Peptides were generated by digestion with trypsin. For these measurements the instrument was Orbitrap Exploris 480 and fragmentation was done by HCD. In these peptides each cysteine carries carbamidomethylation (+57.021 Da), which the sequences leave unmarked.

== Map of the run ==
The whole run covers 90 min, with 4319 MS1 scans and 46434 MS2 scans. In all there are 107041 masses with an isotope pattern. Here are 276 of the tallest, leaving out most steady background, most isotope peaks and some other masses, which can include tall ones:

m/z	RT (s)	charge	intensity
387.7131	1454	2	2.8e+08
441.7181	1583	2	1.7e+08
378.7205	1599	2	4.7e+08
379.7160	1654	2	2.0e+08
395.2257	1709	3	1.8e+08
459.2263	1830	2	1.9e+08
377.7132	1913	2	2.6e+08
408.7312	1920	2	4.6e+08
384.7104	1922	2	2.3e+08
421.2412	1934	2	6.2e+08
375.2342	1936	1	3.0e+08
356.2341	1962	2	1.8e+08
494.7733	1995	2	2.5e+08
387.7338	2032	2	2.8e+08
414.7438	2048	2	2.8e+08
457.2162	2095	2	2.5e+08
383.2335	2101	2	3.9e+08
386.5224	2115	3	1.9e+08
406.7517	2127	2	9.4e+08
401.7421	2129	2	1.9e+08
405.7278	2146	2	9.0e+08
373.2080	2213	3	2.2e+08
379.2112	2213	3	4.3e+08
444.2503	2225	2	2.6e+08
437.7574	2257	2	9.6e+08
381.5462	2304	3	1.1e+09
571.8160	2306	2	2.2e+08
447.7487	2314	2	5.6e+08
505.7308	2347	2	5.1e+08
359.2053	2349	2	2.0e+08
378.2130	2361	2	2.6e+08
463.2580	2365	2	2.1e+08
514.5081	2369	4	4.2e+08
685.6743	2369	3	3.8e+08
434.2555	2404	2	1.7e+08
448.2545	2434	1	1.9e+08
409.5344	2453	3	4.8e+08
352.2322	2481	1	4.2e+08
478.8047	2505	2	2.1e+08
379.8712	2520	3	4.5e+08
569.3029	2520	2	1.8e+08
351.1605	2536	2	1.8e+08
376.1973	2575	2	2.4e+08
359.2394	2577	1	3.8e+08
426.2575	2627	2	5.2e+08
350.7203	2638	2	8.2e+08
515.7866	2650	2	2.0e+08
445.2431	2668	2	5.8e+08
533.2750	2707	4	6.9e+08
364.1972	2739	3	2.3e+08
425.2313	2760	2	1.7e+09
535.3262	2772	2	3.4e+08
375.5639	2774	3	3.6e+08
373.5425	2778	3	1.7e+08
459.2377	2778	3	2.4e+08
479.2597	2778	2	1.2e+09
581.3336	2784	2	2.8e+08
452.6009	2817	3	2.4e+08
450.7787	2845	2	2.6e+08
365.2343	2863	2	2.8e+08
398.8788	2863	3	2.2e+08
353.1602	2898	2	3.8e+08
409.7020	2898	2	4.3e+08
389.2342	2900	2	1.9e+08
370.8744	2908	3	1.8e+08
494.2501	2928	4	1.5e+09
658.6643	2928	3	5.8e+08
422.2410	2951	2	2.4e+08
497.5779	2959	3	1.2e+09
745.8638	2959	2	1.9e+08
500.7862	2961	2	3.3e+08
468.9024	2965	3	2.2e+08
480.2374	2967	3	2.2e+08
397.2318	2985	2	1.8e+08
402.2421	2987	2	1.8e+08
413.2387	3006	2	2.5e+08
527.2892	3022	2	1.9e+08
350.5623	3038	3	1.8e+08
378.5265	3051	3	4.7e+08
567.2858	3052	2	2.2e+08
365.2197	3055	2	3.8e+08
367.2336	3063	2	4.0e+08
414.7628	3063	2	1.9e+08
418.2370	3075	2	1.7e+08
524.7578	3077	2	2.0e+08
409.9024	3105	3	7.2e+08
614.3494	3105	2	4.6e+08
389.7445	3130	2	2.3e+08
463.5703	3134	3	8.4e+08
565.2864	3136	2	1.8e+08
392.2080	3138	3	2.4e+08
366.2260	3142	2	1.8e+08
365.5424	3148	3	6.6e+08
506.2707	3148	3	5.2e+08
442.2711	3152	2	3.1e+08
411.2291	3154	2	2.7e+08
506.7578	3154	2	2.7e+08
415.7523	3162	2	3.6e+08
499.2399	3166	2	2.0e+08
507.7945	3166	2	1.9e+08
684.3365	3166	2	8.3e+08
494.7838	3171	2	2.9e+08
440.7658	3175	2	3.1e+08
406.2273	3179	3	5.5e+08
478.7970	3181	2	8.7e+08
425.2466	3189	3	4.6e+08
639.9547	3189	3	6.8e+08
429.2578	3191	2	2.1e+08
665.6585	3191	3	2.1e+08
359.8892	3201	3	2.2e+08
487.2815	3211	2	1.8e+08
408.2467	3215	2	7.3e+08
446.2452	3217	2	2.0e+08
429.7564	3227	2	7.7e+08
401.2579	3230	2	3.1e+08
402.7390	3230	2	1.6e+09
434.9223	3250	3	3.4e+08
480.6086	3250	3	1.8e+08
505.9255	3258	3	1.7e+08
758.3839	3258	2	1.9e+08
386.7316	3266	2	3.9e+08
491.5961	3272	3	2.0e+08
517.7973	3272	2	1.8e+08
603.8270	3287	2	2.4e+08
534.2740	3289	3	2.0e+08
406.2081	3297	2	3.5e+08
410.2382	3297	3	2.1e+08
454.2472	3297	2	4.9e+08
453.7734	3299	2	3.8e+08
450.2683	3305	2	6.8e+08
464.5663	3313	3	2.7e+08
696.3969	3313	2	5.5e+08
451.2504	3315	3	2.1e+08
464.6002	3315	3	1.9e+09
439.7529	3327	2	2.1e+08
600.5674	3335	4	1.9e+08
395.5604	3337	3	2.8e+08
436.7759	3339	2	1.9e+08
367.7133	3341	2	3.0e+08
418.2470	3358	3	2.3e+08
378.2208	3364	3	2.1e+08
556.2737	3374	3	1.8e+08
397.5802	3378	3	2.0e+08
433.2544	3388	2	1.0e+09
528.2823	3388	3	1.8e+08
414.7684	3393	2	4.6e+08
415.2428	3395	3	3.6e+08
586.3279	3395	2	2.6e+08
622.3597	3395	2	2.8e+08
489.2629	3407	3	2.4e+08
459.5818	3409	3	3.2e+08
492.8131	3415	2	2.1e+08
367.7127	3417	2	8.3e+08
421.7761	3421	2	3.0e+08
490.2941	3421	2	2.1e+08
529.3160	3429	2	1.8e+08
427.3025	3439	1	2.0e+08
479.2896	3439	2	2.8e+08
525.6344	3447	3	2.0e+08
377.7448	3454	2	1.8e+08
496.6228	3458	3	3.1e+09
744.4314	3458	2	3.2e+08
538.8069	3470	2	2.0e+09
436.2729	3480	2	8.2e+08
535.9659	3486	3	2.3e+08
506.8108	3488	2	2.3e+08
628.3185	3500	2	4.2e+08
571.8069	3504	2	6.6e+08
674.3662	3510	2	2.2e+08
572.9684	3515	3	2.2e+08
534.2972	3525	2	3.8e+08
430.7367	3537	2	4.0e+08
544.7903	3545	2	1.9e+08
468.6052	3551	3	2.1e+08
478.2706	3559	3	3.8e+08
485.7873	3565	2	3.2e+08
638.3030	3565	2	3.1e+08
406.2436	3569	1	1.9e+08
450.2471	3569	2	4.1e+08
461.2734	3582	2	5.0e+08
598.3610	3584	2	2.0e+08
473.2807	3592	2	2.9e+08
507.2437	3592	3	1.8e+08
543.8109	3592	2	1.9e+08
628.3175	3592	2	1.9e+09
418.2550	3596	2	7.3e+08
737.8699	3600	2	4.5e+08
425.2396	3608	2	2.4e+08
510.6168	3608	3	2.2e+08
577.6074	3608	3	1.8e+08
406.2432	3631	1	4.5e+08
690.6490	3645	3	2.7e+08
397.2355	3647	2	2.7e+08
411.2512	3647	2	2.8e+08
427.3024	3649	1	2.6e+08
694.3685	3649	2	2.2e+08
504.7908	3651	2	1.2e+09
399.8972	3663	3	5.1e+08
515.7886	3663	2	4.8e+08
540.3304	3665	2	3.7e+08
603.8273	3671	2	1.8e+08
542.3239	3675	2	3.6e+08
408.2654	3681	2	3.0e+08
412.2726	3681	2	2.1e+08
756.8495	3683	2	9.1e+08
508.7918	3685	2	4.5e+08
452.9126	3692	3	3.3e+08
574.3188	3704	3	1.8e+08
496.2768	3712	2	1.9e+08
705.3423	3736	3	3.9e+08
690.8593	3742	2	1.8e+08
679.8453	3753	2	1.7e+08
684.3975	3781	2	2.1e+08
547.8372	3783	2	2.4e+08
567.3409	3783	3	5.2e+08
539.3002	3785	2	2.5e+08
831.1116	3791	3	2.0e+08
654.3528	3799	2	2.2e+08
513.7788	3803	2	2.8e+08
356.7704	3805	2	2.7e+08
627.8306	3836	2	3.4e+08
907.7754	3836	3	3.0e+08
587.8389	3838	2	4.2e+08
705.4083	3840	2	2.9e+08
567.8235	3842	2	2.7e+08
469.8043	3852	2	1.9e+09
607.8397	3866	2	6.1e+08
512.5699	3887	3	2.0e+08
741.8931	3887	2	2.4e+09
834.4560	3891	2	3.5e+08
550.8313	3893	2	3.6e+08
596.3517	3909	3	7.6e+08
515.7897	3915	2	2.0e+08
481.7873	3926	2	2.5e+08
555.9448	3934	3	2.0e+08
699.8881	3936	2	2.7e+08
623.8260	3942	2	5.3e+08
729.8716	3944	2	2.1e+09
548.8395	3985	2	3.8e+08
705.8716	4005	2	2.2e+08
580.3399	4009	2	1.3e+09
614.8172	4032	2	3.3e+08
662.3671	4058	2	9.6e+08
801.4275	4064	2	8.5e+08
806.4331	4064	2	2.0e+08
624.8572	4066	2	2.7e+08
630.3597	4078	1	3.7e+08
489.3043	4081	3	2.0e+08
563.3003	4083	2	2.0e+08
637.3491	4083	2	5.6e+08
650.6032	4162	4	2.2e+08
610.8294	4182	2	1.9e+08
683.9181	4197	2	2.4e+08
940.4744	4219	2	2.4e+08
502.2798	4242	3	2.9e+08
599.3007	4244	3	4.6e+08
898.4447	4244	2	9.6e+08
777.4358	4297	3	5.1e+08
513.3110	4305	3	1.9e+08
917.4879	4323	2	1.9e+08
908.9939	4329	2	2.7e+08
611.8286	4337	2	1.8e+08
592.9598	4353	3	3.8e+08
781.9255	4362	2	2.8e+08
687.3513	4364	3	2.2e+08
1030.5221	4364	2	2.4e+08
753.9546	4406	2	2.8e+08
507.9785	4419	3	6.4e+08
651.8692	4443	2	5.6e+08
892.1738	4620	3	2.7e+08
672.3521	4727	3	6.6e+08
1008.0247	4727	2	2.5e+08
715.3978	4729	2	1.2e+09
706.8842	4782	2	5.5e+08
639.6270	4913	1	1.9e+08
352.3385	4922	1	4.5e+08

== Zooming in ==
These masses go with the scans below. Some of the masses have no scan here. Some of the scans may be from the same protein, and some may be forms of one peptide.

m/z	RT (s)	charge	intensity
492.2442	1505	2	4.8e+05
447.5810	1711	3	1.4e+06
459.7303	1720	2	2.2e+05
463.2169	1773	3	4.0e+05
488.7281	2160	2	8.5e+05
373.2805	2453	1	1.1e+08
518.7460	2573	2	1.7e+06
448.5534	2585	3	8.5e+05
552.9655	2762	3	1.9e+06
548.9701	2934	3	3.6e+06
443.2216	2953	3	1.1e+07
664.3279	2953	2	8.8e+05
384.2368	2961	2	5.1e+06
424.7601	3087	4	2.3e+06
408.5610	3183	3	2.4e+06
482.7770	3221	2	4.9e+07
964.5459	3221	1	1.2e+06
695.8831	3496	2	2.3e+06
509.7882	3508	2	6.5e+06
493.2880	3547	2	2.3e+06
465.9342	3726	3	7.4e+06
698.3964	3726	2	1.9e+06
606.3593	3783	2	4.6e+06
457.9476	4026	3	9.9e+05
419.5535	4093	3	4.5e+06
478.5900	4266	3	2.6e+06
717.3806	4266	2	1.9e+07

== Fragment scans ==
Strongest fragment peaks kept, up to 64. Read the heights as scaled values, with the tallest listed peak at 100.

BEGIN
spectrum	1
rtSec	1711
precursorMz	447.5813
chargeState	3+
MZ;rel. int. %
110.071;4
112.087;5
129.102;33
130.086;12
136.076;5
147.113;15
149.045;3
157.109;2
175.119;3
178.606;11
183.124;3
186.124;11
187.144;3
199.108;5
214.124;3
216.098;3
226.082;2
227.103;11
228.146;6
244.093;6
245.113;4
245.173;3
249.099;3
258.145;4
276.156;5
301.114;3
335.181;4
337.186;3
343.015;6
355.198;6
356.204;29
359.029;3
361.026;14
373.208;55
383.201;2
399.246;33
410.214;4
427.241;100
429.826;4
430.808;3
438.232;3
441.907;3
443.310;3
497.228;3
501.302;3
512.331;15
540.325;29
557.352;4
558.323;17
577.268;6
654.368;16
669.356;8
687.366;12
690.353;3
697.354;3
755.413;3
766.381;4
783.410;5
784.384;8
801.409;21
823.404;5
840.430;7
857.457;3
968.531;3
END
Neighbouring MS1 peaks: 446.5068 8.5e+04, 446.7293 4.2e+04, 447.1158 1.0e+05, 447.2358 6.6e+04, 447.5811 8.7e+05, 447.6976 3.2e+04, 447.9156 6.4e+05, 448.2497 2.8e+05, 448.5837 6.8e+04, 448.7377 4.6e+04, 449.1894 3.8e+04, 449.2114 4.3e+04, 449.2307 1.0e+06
Assigned peaks: y1 +K 147.113, y2 +E 276.156, y3 +P 373.208, y4 +K 501.302, y5 +G 558.323, y6 +E 687.366, y7 +N 801.409, b2 +RA 228.146, b3 +Q 356.204, b3^2 178.606, b4 +A 427.241, b4^2 214.124, b5 +L 540.325, b6 +N 654.368, b7 +E 783.410, b8 +G 840.430, b9 +K 968.531, y1-H2O 129.102, y1-NH3 130.086, y2-H2O 258.145, y3-H2O 355.198, y6-H2O 669.356, y6-H2O^2 335.181, y7-NH3 784.384, b4-NH3 410.214, b7-NH3 766.381, b7-H2O^2 383.201, b8-NH3 823.404, a4 399.246, a5 512.331, a7 755.413, p-NH3^3 441.907, internal GK 186.124, internal PE-CO 199.108, internal NE-CO 216.098, internal NE-H2O 226.082, internal PE 227.103, internal NE 244.093, internal NEG 301.114, imm. R-NH3 112.087
Peptide: RAQALNEGKPEK
Chance of being right: 0.99

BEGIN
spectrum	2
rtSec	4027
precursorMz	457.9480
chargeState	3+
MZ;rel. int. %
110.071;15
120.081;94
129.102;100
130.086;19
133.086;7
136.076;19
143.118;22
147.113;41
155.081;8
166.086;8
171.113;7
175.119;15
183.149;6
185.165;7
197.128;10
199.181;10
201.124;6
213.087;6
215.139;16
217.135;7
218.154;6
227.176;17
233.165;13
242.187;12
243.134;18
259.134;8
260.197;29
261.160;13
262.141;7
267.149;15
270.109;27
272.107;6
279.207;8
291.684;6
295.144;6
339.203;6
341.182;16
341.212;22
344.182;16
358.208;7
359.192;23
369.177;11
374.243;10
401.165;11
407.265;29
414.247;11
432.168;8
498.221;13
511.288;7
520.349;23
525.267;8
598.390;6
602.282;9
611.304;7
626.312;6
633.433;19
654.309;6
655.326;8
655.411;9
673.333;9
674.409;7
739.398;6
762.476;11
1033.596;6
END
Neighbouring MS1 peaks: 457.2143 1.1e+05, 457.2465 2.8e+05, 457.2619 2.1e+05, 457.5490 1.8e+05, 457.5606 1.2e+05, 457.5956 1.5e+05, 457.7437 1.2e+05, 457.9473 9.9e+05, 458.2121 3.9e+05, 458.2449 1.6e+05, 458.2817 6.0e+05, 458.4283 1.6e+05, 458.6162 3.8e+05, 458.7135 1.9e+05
Assigned peaks: y1 +K 147.113, y2 +L 260.197, y3 +F 407.265, y4 +I 520.349, y5 +L 633.433, y6 +E 762.476, y9 +GDV 1033.596, b2 +IK 242.187, b5 +PGD 511.288, b7 +VE 739.398, y1-H2O 129.102, y1-NH3 130.086, internal PGD 270.109, internal PGDV 369.177, internal LIF 374.243, internal GDVE 401.165, internal PGDVE 498.221, internal PGDVEL 611.304, imm. F 120.081
Peptide: IKPGDVELIFLK
Chance of being right: 0.99

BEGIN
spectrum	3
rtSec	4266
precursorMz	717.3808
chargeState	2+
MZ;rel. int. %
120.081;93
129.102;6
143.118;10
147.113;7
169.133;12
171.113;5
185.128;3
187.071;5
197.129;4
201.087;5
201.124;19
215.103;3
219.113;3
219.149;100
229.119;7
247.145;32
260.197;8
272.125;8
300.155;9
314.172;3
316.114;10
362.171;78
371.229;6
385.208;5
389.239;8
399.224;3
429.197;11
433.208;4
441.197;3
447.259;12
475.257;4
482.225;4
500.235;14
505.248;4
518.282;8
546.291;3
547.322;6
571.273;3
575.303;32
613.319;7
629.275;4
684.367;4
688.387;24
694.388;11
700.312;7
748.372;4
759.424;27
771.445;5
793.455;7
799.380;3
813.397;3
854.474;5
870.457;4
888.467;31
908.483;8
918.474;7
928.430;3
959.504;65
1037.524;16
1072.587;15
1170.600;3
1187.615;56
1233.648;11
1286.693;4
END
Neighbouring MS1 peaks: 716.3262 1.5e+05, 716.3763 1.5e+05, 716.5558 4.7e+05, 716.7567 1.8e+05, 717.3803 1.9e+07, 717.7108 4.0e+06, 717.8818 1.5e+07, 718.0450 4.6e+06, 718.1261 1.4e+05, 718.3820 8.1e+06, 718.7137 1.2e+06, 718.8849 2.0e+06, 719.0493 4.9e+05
Assigned peaks: y1 +K 147.113, y2 +I 260.197, y3 +E 389.239, y4 +E 518.282, y5 +G 575.303, y6 +L 688.387, y7 +A 759.424, y8 +E 888.467, y9 +A 959.504, y10 +I 1072.587, y11 +D 1187.615, y12 +V 1286.693, b2 +FV 247.145, b3 +D 362.171, b4 +I 475.257, b5 +A 546.291, y1-H2O 129.102, y3-H2O 371.229, y8-H2O 870.457, a2 219.149, a4 447.259, internal LG-CO 143.118, internal LG 171.113, internal IA 185.128, internal GE 187.071, internal AE 201.087, internal DI-CO 201.124, internal VD 215.103, internal DI 229.119, internal AEA 272.125, internal DIA 300.155, internal IAE 314.172, internal GEE 316.114, internal IAEA 385.208, internal VDIA 399.224, internal DIAE 429.197, imm. F 120.081
Peptide: FVDIAEALGEEIK
Chance of being right: 0.99

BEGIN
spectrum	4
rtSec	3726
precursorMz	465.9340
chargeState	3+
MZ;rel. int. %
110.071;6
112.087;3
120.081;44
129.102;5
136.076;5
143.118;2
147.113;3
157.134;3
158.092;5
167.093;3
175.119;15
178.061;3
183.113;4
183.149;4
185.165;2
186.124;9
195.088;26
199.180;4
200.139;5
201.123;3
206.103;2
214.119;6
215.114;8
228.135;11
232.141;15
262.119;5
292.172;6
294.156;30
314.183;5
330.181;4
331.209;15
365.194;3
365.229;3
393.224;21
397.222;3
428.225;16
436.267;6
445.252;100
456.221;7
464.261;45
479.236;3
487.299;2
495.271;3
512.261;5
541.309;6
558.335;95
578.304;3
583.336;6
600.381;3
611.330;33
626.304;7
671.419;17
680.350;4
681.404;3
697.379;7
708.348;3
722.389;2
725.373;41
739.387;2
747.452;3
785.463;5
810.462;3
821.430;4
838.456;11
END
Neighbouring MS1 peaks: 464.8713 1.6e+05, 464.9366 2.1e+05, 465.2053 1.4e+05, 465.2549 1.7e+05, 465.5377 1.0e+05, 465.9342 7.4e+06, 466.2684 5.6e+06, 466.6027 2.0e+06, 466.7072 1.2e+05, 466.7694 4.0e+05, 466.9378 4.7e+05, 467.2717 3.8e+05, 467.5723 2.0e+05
Assigned peaks: y1 +R 175.119, y2 +G 232.141, y3 +V 331.209, y4 +N 445.252, y5 +L 558.335, y6 +I 671.419, y7 +N 785.463, b2 +GH 195.088, b3 +V 294.156, b4 +V 393.224, b5 +A 464.261, b6 +F 611.330, b7 +N 725.373, b8 +I 838.456, y1-NH3 158.092, y2-NH3 215.114, y3-NH3 314.183, y4-NH3 428.225, y5-NH3 541.309, b7-NH3 708.348, b8-NH3 821.430, a2 167.093, a4 365.229, a5 436.267, a6 583.336, a7 697.379, a8 810.462, internal NV-CO 186.124, internal NI-CO 200.139, internal NV 214.119, internal NI 228.135, internal FN 262.119, imm. H 110.071, imm. R-NH3 112.087, imm. F 120.081
Peptide: GHVVAFNILNVGR
Chance of being right: 0.99

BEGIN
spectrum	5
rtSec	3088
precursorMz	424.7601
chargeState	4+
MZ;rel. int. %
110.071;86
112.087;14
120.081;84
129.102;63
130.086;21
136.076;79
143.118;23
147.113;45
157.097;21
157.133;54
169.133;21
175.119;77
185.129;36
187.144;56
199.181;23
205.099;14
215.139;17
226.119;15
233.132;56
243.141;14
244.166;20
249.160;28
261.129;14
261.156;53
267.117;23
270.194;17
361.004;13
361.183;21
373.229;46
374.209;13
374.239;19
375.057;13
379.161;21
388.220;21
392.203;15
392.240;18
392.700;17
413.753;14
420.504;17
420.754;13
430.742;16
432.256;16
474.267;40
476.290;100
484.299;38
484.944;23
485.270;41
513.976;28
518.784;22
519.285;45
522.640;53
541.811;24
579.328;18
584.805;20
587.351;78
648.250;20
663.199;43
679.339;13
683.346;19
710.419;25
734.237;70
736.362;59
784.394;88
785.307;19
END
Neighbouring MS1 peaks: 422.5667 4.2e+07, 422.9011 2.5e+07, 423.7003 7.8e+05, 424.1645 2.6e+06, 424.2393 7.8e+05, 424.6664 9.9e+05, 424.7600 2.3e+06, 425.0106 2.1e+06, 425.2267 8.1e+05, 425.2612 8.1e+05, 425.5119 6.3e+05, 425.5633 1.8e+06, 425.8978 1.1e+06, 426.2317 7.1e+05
Assigned peaks: y1 +R 175.119, y6^2 373.229, y7^2 +D 430.742, y10^2 +PTV 579.328, b4^2 270.194, b8^2 476.290, b9^2 +M 541.811, y4-NH3 484.299, a2 199.181, p-NH3^4 420.504, imm. R-NH3 112.087, p-NH3^4 isotope 420.754
Peptide: LLRRPTVDMIGLRR
Chance of being right: 0.90

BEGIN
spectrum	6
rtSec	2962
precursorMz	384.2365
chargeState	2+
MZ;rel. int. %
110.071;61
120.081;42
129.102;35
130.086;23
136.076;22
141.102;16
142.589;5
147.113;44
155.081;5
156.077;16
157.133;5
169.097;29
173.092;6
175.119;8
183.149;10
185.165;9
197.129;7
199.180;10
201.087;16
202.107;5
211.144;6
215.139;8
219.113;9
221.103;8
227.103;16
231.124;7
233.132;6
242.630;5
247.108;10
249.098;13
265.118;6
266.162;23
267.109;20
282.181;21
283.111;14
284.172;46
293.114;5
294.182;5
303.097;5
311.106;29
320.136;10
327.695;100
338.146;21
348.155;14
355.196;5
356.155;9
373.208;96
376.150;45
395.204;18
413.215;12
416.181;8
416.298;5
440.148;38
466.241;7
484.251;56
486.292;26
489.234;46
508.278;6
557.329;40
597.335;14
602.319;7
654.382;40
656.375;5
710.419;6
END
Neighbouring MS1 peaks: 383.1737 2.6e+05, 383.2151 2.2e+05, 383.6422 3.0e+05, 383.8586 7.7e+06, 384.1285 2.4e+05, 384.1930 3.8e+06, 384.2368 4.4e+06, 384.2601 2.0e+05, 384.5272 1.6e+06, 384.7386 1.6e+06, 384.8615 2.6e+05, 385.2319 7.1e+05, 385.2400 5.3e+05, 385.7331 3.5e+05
Assigned peaks: y1 +K 147.113, y3 +PE 373.208, y4 +L 486.292, y5 +A 557.329, y6 +P 654.382, y6^2 327.695, b2 +LP 211.144, b3 +A 282.181, y1-H2O 129.102, y1-NH3 130.086, y3-H2O 355.196, a2 183.149, internal PALPE 508.278
Peptide: LPALPEK
Chance of being right: 0.85

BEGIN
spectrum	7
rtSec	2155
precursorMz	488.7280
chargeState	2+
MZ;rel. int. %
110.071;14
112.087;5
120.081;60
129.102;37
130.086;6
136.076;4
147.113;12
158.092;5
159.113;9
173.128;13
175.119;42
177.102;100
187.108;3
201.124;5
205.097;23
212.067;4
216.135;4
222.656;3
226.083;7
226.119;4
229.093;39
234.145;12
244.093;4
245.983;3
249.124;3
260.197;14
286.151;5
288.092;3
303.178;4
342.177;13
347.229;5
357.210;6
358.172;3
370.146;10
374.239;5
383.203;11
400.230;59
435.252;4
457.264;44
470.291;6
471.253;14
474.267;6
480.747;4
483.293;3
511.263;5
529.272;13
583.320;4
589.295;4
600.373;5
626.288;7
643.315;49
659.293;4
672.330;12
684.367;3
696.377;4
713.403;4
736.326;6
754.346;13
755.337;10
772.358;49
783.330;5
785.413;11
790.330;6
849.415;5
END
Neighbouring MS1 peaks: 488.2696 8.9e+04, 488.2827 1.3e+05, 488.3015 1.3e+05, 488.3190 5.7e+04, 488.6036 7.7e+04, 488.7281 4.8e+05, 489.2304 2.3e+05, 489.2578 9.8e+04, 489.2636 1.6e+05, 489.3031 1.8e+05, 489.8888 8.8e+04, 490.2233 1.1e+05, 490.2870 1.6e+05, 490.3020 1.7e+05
Assigned peaks: y1 +R 175.119, y2 +Q 303.178, y3 +P 400.230, y4 +E 529.272, y5 +N 643.315, y6 +E 772.358, b2 +GF 205.097, y1-NH3 158.092, y2-NH3 286.151, y3-NH3 383.203, y4-H2O 511.263, y5-NH3 626.288, y6-H2O 754.346, y6-NH3 755.337, a2 177.102, internal EN-H2O 226.083, internal PQ 226.119, internal EN 244.093, imm. R-NH3 112.087, imm. F 120.081
Peptide: GFENEPQR
Chance of being right: 0.99

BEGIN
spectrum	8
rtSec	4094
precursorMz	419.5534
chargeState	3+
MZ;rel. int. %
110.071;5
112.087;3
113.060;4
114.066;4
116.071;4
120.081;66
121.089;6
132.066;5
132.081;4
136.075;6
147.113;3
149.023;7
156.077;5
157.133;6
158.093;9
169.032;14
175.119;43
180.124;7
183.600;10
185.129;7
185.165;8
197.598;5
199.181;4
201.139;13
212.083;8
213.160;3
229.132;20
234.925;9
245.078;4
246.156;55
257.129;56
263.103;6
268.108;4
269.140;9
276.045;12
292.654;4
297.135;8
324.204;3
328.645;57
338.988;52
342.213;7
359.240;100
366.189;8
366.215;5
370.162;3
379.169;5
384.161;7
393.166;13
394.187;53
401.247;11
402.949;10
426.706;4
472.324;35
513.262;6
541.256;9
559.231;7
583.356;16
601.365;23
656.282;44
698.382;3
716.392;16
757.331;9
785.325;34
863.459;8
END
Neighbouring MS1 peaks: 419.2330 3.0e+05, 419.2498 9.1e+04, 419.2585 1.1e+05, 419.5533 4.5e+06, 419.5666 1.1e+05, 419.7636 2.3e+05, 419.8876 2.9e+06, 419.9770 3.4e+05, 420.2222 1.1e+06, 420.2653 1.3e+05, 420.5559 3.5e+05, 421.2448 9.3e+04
Assigned peaks: y1 +R 175.119, y2 +A 246.156, y3 +L 359.240, y3^2 180.124, y4 +L 472.324, y5 +E 601.365, b5 656.282, b6 +E 785.325, y1-NH3 158.093, y2-NH3 229.132, y3-NH3 342.213, y5-H2O 583.356, a6 757.331, imm. R-NH3 112.087
Peptide: (pyro)-QLWNMELLAR
Chance of being right: 0.45
Next best: (pyro)-QLWNMLELAR [0.10]
These differ by one swap of neighbours.

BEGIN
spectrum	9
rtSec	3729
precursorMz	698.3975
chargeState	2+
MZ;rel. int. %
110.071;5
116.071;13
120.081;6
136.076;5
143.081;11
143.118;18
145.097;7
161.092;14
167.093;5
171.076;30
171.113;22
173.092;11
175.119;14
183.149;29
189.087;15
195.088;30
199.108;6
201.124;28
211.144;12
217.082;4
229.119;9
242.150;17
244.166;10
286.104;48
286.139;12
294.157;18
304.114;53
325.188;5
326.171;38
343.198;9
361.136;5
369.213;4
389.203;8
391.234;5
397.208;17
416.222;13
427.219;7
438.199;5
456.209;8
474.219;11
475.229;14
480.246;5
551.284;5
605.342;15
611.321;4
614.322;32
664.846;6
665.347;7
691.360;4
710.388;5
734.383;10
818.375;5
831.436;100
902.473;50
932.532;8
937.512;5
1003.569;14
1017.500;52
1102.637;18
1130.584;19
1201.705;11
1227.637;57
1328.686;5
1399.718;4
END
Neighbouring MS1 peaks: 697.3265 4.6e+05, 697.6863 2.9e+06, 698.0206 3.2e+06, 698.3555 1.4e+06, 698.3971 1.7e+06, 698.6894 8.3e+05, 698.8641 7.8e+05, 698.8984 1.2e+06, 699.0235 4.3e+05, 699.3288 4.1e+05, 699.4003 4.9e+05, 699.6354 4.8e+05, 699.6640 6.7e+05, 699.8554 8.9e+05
The same neutral mass as scan 4, at another charge and at about the same time. The peaks in common include that scan's b2, b3 and y1.
Assigned peaks: y1 +R 175.119, y8 932.532, y9 +A 1003.569, y10 +V 1102.637, y11 +V 1201.705, b2 +GH 195.088, b3 +V 294.157, a2 167.093, imm. H 110.071, imm. F 120.081
Peptide: GHVVAFNILNVGR
Chance of being right: 0.90
Probably co-isolated: ETDIQVVGYFPK/2 at m/z 698.36, with y2 244.166, y3 391.234, y5 611.321, y6 710.388, y8 937.512

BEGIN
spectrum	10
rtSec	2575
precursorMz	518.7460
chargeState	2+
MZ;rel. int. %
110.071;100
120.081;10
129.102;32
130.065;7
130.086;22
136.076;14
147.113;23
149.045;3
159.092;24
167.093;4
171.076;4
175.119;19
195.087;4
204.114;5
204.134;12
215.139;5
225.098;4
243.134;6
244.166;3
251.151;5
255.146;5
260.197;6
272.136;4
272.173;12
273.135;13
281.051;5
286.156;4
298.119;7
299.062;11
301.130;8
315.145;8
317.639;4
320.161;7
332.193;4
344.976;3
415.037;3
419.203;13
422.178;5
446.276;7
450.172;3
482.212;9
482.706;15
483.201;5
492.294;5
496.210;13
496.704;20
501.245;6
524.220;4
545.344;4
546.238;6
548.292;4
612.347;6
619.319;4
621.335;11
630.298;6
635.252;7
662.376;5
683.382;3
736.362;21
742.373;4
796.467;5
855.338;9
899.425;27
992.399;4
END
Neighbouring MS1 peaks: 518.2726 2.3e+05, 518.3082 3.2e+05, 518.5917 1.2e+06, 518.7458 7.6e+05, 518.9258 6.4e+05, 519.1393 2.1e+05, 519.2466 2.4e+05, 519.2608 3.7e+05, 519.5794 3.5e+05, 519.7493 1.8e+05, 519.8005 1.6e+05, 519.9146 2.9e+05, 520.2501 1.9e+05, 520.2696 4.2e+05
Assigned peaks: y1 +R 175.119, y4 +AFV 492.294, y5 +E 621.335, y6 +D 736.362, y7 +Y 899.425, b2 +HY 301.130, a2 273.135, imm. H 110.071, imm. F 120.081, imm. Y 136.076
Peptide: HYDEAFVR
Chance of being right: 0.99

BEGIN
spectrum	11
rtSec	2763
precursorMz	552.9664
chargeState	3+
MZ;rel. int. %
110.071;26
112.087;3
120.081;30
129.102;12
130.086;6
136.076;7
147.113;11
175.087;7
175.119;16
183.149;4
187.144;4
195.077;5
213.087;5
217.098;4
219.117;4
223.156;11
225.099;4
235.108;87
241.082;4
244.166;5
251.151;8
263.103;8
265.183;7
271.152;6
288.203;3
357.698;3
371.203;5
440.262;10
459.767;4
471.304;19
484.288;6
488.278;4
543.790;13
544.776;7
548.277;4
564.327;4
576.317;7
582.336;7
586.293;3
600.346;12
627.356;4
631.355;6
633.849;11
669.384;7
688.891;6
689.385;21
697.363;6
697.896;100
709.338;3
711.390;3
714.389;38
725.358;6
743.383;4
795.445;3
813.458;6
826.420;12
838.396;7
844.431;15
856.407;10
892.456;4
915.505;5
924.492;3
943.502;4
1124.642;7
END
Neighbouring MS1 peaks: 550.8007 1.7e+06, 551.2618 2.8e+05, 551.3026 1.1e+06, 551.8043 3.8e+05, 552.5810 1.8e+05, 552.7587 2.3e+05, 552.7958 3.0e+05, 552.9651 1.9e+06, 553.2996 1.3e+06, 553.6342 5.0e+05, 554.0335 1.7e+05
Assigned peaks: y1 +K 147.113, y2 +P 244.166, y4 +AR 471.304, y5 +E 600.346, y6 +N 714.389, y6^2 357.698, y7 +V 813.458, y10 +PLT 1124.642, y12^2 +GR 669.384, y13^2 +G 697.896, b2 +DF 263.103, b7 743.383, b8 +T 844.431, b9 +V 943.502, y1-H2O 129.102, y1-NH3 130.086, y5-H2O 582.336, y6-NH3 697.363, y7-H2O 795.445, y13-H2O^2 688.891, y13-NH3^2 689.385, b8-H2O 826.420, a2 235.108, a9 915.505, internal GGR 271.152, imm. R-NH3 112.087, imm. F 120.081
Peptide: DFGGRPLTVNEARPK
Chance of being right: 0.99

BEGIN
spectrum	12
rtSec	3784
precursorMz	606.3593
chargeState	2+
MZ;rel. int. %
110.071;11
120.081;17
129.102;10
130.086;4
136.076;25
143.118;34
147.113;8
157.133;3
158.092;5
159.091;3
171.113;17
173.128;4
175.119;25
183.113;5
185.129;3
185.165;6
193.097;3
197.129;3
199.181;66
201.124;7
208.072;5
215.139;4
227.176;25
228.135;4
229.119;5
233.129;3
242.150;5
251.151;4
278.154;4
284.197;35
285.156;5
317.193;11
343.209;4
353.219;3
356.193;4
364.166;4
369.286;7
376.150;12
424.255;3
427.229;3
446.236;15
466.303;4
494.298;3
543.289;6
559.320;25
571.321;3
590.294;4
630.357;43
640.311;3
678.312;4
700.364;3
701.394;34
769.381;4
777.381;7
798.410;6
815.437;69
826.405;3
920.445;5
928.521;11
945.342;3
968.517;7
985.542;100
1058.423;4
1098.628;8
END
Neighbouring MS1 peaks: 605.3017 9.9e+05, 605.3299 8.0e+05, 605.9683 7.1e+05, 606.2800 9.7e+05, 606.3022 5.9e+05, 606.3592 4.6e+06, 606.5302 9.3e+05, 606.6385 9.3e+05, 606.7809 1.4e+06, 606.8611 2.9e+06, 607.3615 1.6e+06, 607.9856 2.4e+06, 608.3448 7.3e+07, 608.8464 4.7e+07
Assigned peaks: y1 +R 175.119, y3 +AA 317.193, y4 +E 446.236, y5 +I 559.320, y6 +A 630.357, y7 +A 701.394, y8 +N 815.437, y9 +L 928.521, y10 +G 985.542, y11 +L 1098.628, b2 +LL 227.176, b3 +G 284.197, y1-NH3 158.092, y8-NH3 798.410, y10-NH3 968.517, b5-NH3 494.298, a2 199.181, internal LG-CO 143.118, internal AI-CO 157.133, internal LG 171.113, internal AI 185.129, internal LN 228.135, internal GLN 285.156, internal GLNA 356.193
Peptide: LLGLNAAIEAAR
Chance of being right: 0.99
From: Chemotaxis protein (GQ588_03170, A0A857DFY5)

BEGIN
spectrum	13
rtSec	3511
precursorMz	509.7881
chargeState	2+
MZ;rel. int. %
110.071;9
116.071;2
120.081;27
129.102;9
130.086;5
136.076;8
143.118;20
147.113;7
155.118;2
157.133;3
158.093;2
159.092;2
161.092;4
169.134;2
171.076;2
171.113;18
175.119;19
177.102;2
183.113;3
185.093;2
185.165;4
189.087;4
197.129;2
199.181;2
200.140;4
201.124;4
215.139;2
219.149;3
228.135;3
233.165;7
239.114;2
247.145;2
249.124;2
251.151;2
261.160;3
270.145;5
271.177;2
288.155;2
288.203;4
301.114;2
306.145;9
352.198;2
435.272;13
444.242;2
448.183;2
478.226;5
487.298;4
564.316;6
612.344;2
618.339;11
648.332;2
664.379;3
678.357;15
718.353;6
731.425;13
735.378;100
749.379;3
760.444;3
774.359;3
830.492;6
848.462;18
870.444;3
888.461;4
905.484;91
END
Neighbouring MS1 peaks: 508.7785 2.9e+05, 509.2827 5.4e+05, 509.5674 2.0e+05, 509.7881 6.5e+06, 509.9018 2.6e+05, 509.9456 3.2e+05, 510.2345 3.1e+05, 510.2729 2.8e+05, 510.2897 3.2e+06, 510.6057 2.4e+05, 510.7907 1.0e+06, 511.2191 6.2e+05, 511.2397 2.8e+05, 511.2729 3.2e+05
Assigned peaks: y1 +R 175.119, y2 +I 288.203, y3 +F 435.272, y4 +E 564.316, y5 +N 678.357, y6 +G 735.378, y7 +I 848.462, y8 +G 905.484, b2 +IG 171.113, y1-NH3 158.093, y2-NH3 271.177, y6-NH3 718.353, y8-NH3 888.461, y8-H2O^2 444.242, a2 143.118, internal GIG 228.135, internal FI-CO 233.165, internal FI 261.160, internal GNE 301.114, internal GNEF 448.183, imm. F 120.081
Peptide: IGIGNEFIR
Chance of being right: 0.99

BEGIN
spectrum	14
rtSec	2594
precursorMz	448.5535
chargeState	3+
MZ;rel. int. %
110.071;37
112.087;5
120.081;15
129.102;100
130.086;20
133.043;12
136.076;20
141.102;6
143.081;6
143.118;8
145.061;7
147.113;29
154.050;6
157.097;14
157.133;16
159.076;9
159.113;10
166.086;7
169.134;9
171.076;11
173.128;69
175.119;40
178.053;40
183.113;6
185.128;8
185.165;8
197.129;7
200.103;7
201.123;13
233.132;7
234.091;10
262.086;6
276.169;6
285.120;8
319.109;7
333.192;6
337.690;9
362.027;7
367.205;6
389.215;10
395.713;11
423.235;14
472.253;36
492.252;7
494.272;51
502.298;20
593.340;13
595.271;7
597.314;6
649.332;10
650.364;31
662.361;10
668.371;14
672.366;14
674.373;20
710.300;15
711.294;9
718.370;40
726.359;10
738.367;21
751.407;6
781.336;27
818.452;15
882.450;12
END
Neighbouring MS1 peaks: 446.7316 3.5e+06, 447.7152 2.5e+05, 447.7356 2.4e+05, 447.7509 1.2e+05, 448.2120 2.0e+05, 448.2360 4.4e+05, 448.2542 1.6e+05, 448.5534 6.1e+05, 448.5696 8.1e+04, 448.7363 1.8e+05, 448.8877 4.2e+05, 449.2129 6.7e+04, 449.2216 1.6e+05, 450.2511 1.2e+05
Assigned peaks: y1 +K 147.113, y4 +M(ox)FR 597.314, y5 +E 726.359, y7 +GV 882.450, y8^2 +T 492.252, b2 +TV 201.123, y1-H2O 129.102, y1-NH3 130.086, y5-CH4SO 662.361, y7-CH4SO 818.452, b2-H2O 183.113, a2 173.128, imm. R-NH3 112.087, imm. F 120.081, imm. C(cam) 133.043
Peptide: TVCTGVEM(ox)FRK
Chance of being right: 0.99

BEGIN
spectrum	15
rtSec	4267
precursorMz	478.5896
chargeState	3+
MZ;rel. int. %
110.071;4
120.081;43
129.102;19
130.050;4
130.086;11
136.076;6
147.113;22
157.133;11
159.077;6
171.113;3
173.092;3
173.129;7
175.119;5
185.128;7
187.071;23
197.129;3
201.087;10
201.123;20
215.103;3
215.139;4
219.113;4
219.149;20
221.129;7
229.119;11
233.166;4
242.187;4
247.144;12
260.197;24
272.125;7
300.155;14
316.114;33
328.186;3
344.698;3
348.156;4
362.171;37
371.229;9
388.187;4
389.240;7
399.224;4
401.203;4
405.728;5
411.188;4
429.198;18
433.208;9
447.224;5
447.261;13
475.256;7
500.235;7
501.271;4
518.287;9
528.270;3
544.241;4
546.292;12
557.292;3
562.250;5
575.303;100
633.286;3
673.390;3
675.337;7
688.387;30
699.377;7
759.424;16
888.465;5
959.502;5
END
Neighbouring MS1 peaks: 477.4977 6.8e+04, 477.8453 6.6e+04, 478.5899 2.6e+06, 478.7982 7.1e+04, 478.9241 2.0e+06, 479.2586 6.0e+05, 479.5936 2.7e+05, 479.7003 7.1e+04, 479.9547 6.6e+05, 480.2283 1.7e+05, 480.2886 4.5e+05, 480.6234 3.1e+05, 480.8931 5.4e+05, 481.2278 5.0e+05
The same neutral mass as scan 3, at another charge and at about the same time. Shared peaks include scan 3's y2, y3, y4, y5, y6, y7, y8 and y9.
Assigned peaks: y1 +K 147.113, y2 +I 260.197, y3 +E 389.240, y4 +E 518.287, y5 +G 575.303, y6 +L 688.387, y6^2 344.698, y7 +A 759.424, y8 +E 888.465, y9 +A 959.502, b2 +FV 247.144, b3 +D 362.171, b4 +I 475.256, b5 +A 546.292, b6 +E 675.337, y1-H2O 129.102, y1-NH3 130.086, y2-H2O 242.187, y3-H2O 371.229, y5-H2O 557.292, a2 219.149, a4 447.261, internal IA-CO 157.133, internal GE-CO 159.077, internal LG 171.113, internal AE-CO 173.092, internal IA 185.128, internal GE 187.071, internal AE 201.087, internal DI-CO 201.123, internal VD 215.103, internal DI 229.119, internal AEA 272.125, internal DIA 300.155, internal GEE 316.114, internal VDI 328.186, internal VDIA 399.224, internal DIAE 429.198, imm. F 120.081
Peptide: FVDIAEALGEEIK
Chance of being right: 0.99

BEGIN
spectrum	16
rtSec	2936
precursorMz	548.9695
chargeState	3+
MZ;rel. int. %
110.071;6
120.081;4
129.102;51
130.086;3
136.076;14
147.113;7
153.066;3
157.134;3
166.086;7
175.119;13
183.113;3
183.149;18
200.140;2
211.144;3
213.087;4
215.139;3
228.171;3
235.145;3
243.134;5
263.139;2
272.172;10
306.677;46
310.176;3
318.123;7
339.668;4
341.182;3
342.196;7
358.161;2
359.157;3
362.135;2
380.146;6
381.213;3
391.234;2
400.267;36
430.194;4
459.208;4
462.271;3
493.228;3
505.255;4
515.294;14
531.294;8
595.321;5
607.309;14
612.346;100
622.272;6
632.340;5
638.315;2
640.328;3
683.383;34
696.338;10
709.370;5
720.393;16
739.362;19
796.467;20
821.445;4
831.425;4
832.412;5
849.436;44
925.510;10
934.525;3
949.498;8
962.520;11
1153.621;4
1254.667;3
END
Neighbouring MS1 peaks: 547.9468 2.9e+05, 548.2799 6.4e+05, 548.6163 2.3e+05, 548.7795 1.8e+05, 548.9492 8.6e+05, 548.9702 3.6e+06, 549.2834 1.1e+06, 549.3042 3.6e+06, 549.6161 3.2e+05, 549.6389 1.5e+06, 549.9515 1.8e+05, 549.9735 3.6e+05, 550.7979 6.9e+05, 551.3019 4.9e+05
Assigned peaks: y1 +R 175.119, y2 +P 272.172, y3 +K 400.267, y4 +D 515.294, y5 +P 612.346, y5^2 306.677, y6 +A 683.383, y6^2 342.196, y7 +L 796.467, y8 +E 925.510, y10 +DL 1153.621, y11 +T 1254.667, y12^2 +Y 709.370, b2 +KV 228.171, b3 +Y 391.234, b5 +TD 607.309, b6 +L 720.393, b7 +E 849.436, b8 +L 962.520, y5-NH3 595.321, b2-NH3 211.144, b7-H2O 831.425, b7-NH3 832.412, a7 821.445, a8 934.525, internal PD 213.087, internal LE-CO 215.139, internal VY-CO 235.145, internal LE 243.134, internal VY 263.139, internal PDK 341.182, internal DLE 358.161, internal YTD-H2O 362.135, internal YTD 380.146, internal TDLE 459.208, internal YTDL 493.228, imm. Y 136.076
Peptide: KVYTDLELAPDKPR
Chance of being right: 0.99

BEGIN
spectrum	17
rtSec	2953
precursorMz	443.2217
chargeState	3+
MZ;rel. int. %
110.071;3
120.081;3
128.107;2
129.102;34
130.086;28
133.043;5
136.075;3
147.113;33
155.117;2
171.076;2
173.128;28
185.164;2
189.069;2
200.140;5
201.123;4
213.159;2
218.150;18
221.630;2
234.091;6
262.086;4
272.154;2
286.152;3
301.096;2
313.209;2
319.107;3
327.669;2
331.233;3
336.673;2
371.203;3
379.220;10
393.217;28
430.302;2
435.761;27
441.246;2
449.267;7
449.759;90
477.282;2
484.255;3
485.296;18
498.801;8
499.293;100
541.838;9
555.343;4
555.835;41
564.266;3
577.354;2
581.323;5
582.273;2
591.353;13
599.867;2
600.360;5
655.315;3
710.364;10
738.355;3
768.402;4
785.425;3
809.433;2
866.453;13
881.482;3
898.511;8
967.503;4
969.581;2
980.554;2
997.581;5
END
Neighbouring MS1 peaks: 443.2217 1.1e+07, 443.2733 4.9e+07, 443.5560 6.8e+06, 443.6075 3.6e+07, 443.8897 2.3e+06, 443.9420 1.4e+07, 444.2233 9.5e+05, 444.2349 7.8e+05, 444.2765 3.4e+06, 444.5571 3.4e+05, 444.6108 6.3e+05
Relative to scan 14, the neutral mass is about 16.00 Da lighter. The peaks in common include that scan's b2 and y1. Shifted by that mass, divided by the ion's charge: that scan's y4 to 581.323, y5 to 710.364, y7 to 866.453, y8^2 to 484.255.
Assigned peaks: y1 +K 147.113, y4 +MFR 581.323, y5 +E 710.364, y6 +V 809.433, y7 +G 866.453, y8 +T 967.503, y8^2 484.255, y9^2 +C 564.266, b2 +TV 201.123, y1-H2O 129.102, y1-NH3 130.086, b10-H2O^2 582.273, a2 173.128, internal CTG-H2O 301.096, internal CTG 319.107, imm. F 120.081, imm. C(cam) 133.043
Peptide: TVCTGVEMFRK
Chance of being right: 0.99
Probably co-isolated: RREETLIVLAK/3 at m/z 443.27, with y2 218.150, b2 313.209, y3 331.233, y4 430.302, b6 785.425, b7 898.511, b8 997.581

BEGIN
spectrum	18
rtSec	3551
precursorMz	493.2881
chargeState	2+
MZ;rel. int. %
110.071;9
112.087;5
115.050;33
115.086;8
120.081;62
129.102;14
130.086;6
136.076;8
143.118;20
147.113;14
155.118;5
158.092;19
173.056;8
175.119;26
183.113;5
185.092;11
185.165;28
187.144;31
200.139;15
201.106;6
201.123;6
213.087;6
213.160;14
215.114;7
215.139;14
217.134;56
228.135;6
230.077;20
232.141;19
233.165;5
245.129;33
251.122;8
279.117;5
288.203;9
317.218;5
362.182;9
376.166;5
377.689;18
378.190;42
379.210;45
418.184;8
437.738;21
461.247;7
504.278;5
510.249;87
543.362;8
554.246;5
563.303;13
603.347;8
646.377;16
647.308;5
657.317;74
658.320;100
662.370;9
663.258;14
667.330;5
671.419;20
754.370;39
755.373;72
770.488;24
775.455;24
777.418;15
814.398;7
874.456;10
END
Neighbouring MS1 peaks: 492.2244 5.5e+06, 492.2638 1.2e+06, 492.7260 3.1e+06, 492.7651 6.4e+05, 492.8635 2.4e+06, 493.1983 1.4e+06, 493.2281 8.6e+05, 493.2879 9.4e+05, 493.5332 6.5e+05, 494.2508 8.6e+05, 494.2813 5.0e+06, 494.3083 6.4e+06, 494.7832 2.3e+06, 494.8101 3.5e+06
Assigned peaks: y1 +R 175.119, y2 +L 288.203, y1-NH3 158.092, a2 201.123, imm. R-NH3 112.087
Peptide: IDQILDLR
Chance of being right: 0.90
Probably co-isolated: GGDPFMFGR/2 at m/z 492.22, with b2 115.050, b3 230.077, y2 232.141, y3 379.210, y4 510.249, y5 657.317, y6 754.370

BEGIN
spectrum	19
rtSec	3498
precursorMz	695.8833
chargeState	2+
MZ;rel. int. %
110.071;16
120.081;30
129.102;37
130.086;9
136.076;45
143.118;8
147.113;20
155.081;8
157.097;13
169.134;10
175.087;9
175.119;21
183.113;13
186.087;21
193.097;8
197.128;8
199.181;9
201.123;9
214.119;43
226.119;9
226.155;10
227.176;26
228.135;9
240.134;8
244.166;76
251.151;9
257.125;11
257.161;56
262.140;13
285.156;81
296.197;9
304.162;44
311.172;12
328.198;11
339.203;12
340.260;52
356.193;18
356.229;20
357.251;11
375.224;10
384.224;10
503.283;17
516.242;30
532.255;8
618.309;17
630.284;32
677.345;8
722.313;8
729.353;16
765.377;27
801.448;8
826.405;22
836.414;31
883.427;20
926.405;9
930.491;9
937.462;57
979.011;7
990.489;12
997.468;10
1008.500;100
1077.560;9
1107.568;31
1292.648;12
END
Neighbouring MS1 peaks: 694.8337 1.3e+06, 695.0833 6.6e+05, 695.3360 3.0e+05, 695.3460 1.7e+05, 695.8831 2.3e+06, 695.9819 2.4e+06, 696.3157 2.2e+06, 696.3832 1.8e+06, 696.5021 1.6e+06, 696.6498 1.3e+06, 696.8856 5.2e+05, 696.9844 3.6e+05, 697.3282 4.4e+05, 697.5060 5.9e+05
Assigned peaks: y1 +K 147.113, y2 +P 244.166, y8 801.448, y9 +E 930.491, y10 +F 1077.560, b2 +VT 201.123, b6 677.345, y1-H2O 129.102, y1-NH3 130.086, y2-H2O 226.155, b2-H2O 183.113, b3-H2O 296.197, imm. F 120.081
Peptide: VTLFESQGSVVPK
Chance of being right: 0.90
Probably co-isolated: VGGAVATAFDQIDK/2 at m/z 696.36, with b2 157.097, b3 214.119, y2 262.140, b4 285.156, y3 375.224, b5 384.224, y4 503.283, y5 618.309, y6 765.377, y7 836.414, y8 937.462, y9 1008.500, y10 1107.568, y13 1292.648

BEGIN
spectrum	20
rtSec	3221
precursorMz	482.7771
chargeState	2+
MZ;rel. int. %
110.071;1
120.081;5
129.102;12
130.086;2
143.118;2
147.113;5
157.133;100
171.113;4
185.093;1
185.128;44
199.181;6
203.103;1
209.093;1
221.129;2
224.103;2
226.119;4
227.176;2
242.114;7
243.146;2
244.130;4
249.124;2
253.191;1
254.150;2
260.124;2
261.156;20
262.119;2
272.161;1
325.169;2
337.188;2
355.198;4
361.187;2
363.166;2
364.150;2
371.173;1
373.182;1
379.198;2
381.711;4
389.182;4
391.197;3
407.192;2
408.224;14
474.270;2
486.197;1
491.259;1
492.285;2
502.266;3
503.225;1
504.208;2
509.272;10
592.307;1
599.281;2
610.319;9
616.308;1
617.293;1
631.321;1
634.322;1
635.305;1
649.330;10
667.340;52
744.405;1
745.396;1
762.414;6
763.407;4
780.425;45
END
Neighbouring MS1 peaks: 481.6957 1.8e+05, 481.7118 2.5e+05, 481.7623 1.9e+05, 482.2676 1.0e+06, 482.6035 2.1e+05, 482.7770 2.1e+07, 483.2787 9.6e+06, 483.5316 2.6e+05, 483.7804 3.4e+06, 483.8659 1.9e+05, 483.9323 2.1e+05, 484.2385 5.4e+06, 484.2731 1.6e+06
Assigned peaks: y1 +K 147.113, y2 +N 261.156, y3 +F 408.224, y4 +T 509.272, y5 +T 610.319, y6 +G 667.340, y7 +L 780.425, b2 +AL 185.128, y1-H2O 129.102, y1-NH3 130.086, y2-H2O 243.146, y2-NH3 244.130, y3-NH3 391.197, y4-H2O 491.259, y5-H2O 592.307, y6-H2O 649.330, y6-H2O^2 325.169, y7-H2O 762.414, y7-H2O^2 381.711, a2 157.133, internal LG-CO 143.118, internal LG 171.113, internal TT-H2O 185.093, internal LL-CO 199.181, internal TT 203.103, internal TF-CO 221.129, internal LL 227.176, internal GTT-H2O 242.114, internal TF 249.124, internal LGT-H2O 254.150, internal GTT 260.124, internal FN 262.119, internal LGT 272.161, internal TFN 363.166, internal GTTF 407.192, imm. F 120.081
Peptide: ALLGTTFNK
Chance of being right: 0.99

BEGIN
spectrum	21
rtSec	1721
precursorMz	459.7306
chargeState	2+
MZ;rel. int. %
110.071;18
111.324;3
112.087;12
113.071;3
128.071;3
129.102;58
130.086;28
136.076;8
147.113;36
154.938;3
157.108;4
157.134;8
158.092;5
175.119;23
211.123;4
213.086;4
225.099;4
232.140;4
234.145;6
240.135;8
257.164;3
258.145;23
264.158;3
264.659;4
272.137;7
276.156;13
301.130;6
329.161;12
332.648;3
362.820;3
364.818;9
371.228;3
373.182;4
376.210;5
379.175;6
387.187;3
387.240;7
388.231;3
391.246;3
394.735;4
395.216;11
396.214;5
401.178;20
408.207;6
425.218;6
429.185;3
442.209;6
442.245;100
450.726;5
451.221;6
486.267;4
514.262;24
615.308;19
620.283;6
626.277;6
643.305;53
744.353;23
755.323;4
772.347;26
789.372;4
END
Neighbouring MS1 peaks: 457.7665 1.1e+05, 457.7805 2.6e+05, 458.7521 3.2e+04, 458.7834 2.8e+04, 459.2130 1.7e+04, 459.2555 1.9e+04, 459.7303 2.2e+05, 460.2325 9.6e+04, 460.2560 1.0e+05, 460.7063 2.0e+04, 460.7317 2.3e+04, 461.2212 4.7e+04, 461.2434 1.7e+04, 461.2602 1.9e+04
Assigned peaks: y1 +K 147.113, y2 +E 276.156, b2 +RD 272.137, b3 +E 401.178, b4 +L 514.262, b5 +E 643.305, b6 +E 772.347, y1-H2O 129.102, y1-NH3 130.086, y2-H2O 258.145, y3-H2O 387.187, b5-NH3 626.277, b6-NH3 755.323, a3 373.182, a4 486.267, a5 615.308, a6 744.353, p-H2O^2 450.726, p-NH3^2 451.221, imm. R-NH3 112.087
Peptide: RDELEEK
Chance of being right: 0.98

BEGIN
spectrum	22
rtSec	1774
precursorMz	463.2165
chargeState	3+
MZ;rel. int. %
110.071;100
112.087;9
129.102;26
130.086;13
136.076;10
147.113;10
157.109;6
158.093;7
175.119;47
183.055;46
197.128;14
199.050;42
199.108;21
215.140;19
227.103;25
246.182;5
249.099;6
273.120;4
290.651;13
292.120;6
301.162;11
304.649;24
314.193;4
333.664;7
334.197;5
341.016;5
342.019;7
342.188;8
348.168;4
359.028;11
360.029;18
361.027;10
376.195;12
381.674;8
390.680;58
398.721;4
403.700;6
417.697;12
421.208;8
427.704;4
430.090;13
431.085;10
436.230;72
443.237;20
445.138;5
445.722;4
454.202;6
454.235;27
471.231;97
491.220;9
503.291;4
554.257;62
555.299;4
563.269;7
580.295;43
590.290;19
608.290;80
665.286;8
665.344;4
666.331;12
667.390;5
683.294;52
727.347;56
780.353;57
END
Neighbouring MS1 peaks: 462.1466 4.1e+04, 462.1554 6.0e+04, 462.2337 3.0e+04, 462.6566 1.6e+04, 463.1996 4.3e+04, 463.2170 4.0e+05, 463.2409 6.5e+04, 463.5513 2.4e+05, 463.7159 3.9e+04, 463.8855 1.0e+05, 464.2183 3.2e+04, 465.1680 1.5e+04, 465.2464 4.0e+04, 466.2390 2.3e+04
Assigned peaks: y1 +R 175.119, y4 +YTD 554.257, y5 +E 683.294, y6 +P 780.353, y6^2 390.680, b3 +RNA 342.188, b4 +E 471.231, b5 +H 608.290, b5^2 304.649, b7^2 +PE 417.697, y1-H2O 157.109, y1-NH3 158.093, y2-NH3 273.120, y5-H2O 665.286, y6-H2O^2 381.674, b4-NH3 454.202, a3 314.193, a4 443.237, a5 580.295, internal PE-CO 199.108, internal PE 227.103, imm. H 110.071, imm. R-NH3 112.087, imm. Y 136.076
Peptide: RNAEHPEYTDR
Chance of being right: 0.99

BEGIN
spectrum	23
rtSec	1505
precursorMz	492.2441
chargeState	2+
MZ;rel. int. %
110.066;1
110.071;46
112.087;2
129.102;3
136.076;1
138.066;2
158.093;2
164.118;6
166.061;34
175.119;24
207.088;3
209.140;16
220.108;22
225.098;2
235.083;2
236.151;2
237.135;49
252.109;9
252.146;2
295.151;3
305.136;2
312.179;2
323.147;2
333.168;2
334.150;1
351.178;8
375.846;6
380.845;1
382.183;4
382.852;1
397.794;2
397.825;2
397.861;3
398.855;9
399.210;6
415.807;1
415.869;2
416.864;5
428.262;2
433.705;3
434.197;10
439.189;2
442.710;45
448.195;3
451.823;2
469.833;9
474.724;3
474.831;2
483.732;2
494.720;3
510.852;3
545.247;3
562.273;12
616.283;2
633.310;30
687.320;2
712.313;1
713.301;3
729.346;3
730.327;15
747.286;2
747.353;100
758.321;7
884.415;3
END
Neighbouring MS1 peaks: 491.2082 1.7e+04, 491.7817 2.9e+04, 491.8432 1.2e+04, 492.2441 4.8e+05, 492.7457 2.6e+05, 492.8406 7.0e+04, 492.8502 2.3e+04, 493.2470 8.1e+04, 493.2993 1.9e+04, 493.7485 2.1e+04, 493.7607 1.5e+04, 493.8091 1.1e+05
Assigned peaks: y1 +R 175.119, y2 +H 312.179, y3 +S 399.210, y4 +Y 562.273, y5 +A 633.310, y6 +N 747.353, y7 +H 884.415, y7^2 442.710, b2 +VH 237.135, b3 +N 351.178, y1-NH3 158.093, y2-NH3 295.151, y3-NH3 382.183, y4-NH3 545.247, y5-NH3 616.283, y6-H2O 729.346, y6-NH3 730.327, y7-H2O^2 433.705, y7-NH3^2 434.197, b3-H2O 333.168, b3-NH3 334.150, a2 209.140, p-NH3^2 483.732, internal SH-H2O 207.088, internal SH 225.098, internal HN 252.109, internal HNA 323.147, imm. H 110.071, imm. R-NH3 112.087, imm. Y 136.076
Peptide: VHNAYSHR
Chance of being right: 0.99

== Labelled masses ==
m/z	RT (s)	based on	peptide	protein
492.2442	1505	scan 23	VHNAYSHR	-
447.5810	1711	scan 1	RAQALNEGKPEK	-
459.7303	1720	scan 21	RDELEEK	-
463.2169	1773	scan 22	RNAEHPEYTDR	-
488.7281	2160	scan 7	GFENEPQR	-
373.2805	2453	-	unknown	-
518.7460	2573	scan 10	HYDEAFVR	-
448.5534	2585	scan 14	TVCTGVEM(ox)FRK	-
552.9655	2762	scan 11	DFGGRPLTVNEARPK	-
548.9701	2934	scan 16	KVYTDLELAPDKPR	-
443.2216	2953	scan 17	TVCTGVEMFRK	-
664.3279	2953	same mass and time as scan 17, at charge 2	TVCTGVEMFRK	-
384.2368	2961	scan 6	LPALPEK	-
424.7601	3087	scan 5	LLRRPTVDMIGLRR	-
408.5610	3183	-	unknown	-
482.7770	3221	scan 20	ALLGTTFNK	-
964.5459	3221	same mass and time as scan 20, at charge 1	ALLGTTFNK	-
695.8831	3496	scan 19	VTLFESQGSVVPK	-
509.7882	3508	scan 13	IGIGNEFIR	-
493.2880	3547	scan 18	IDQILDLR	-
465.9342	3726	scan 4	GHVVAFNILNVGR	-
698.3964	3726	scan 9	GHVVAFNILNVGR	-
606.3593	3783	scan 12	LLGLNAAIEAAR	Chemotaxis protein (A0A857DFY5)
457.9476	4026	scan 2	IKPGDVELIFLK	-
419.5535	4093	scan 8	(pyro)-QLWNMELLAR (only a guess)	-
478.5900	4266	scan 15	FVDIAEALGEEIK	-
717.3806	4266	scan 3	FVDIAEALGEEIK	-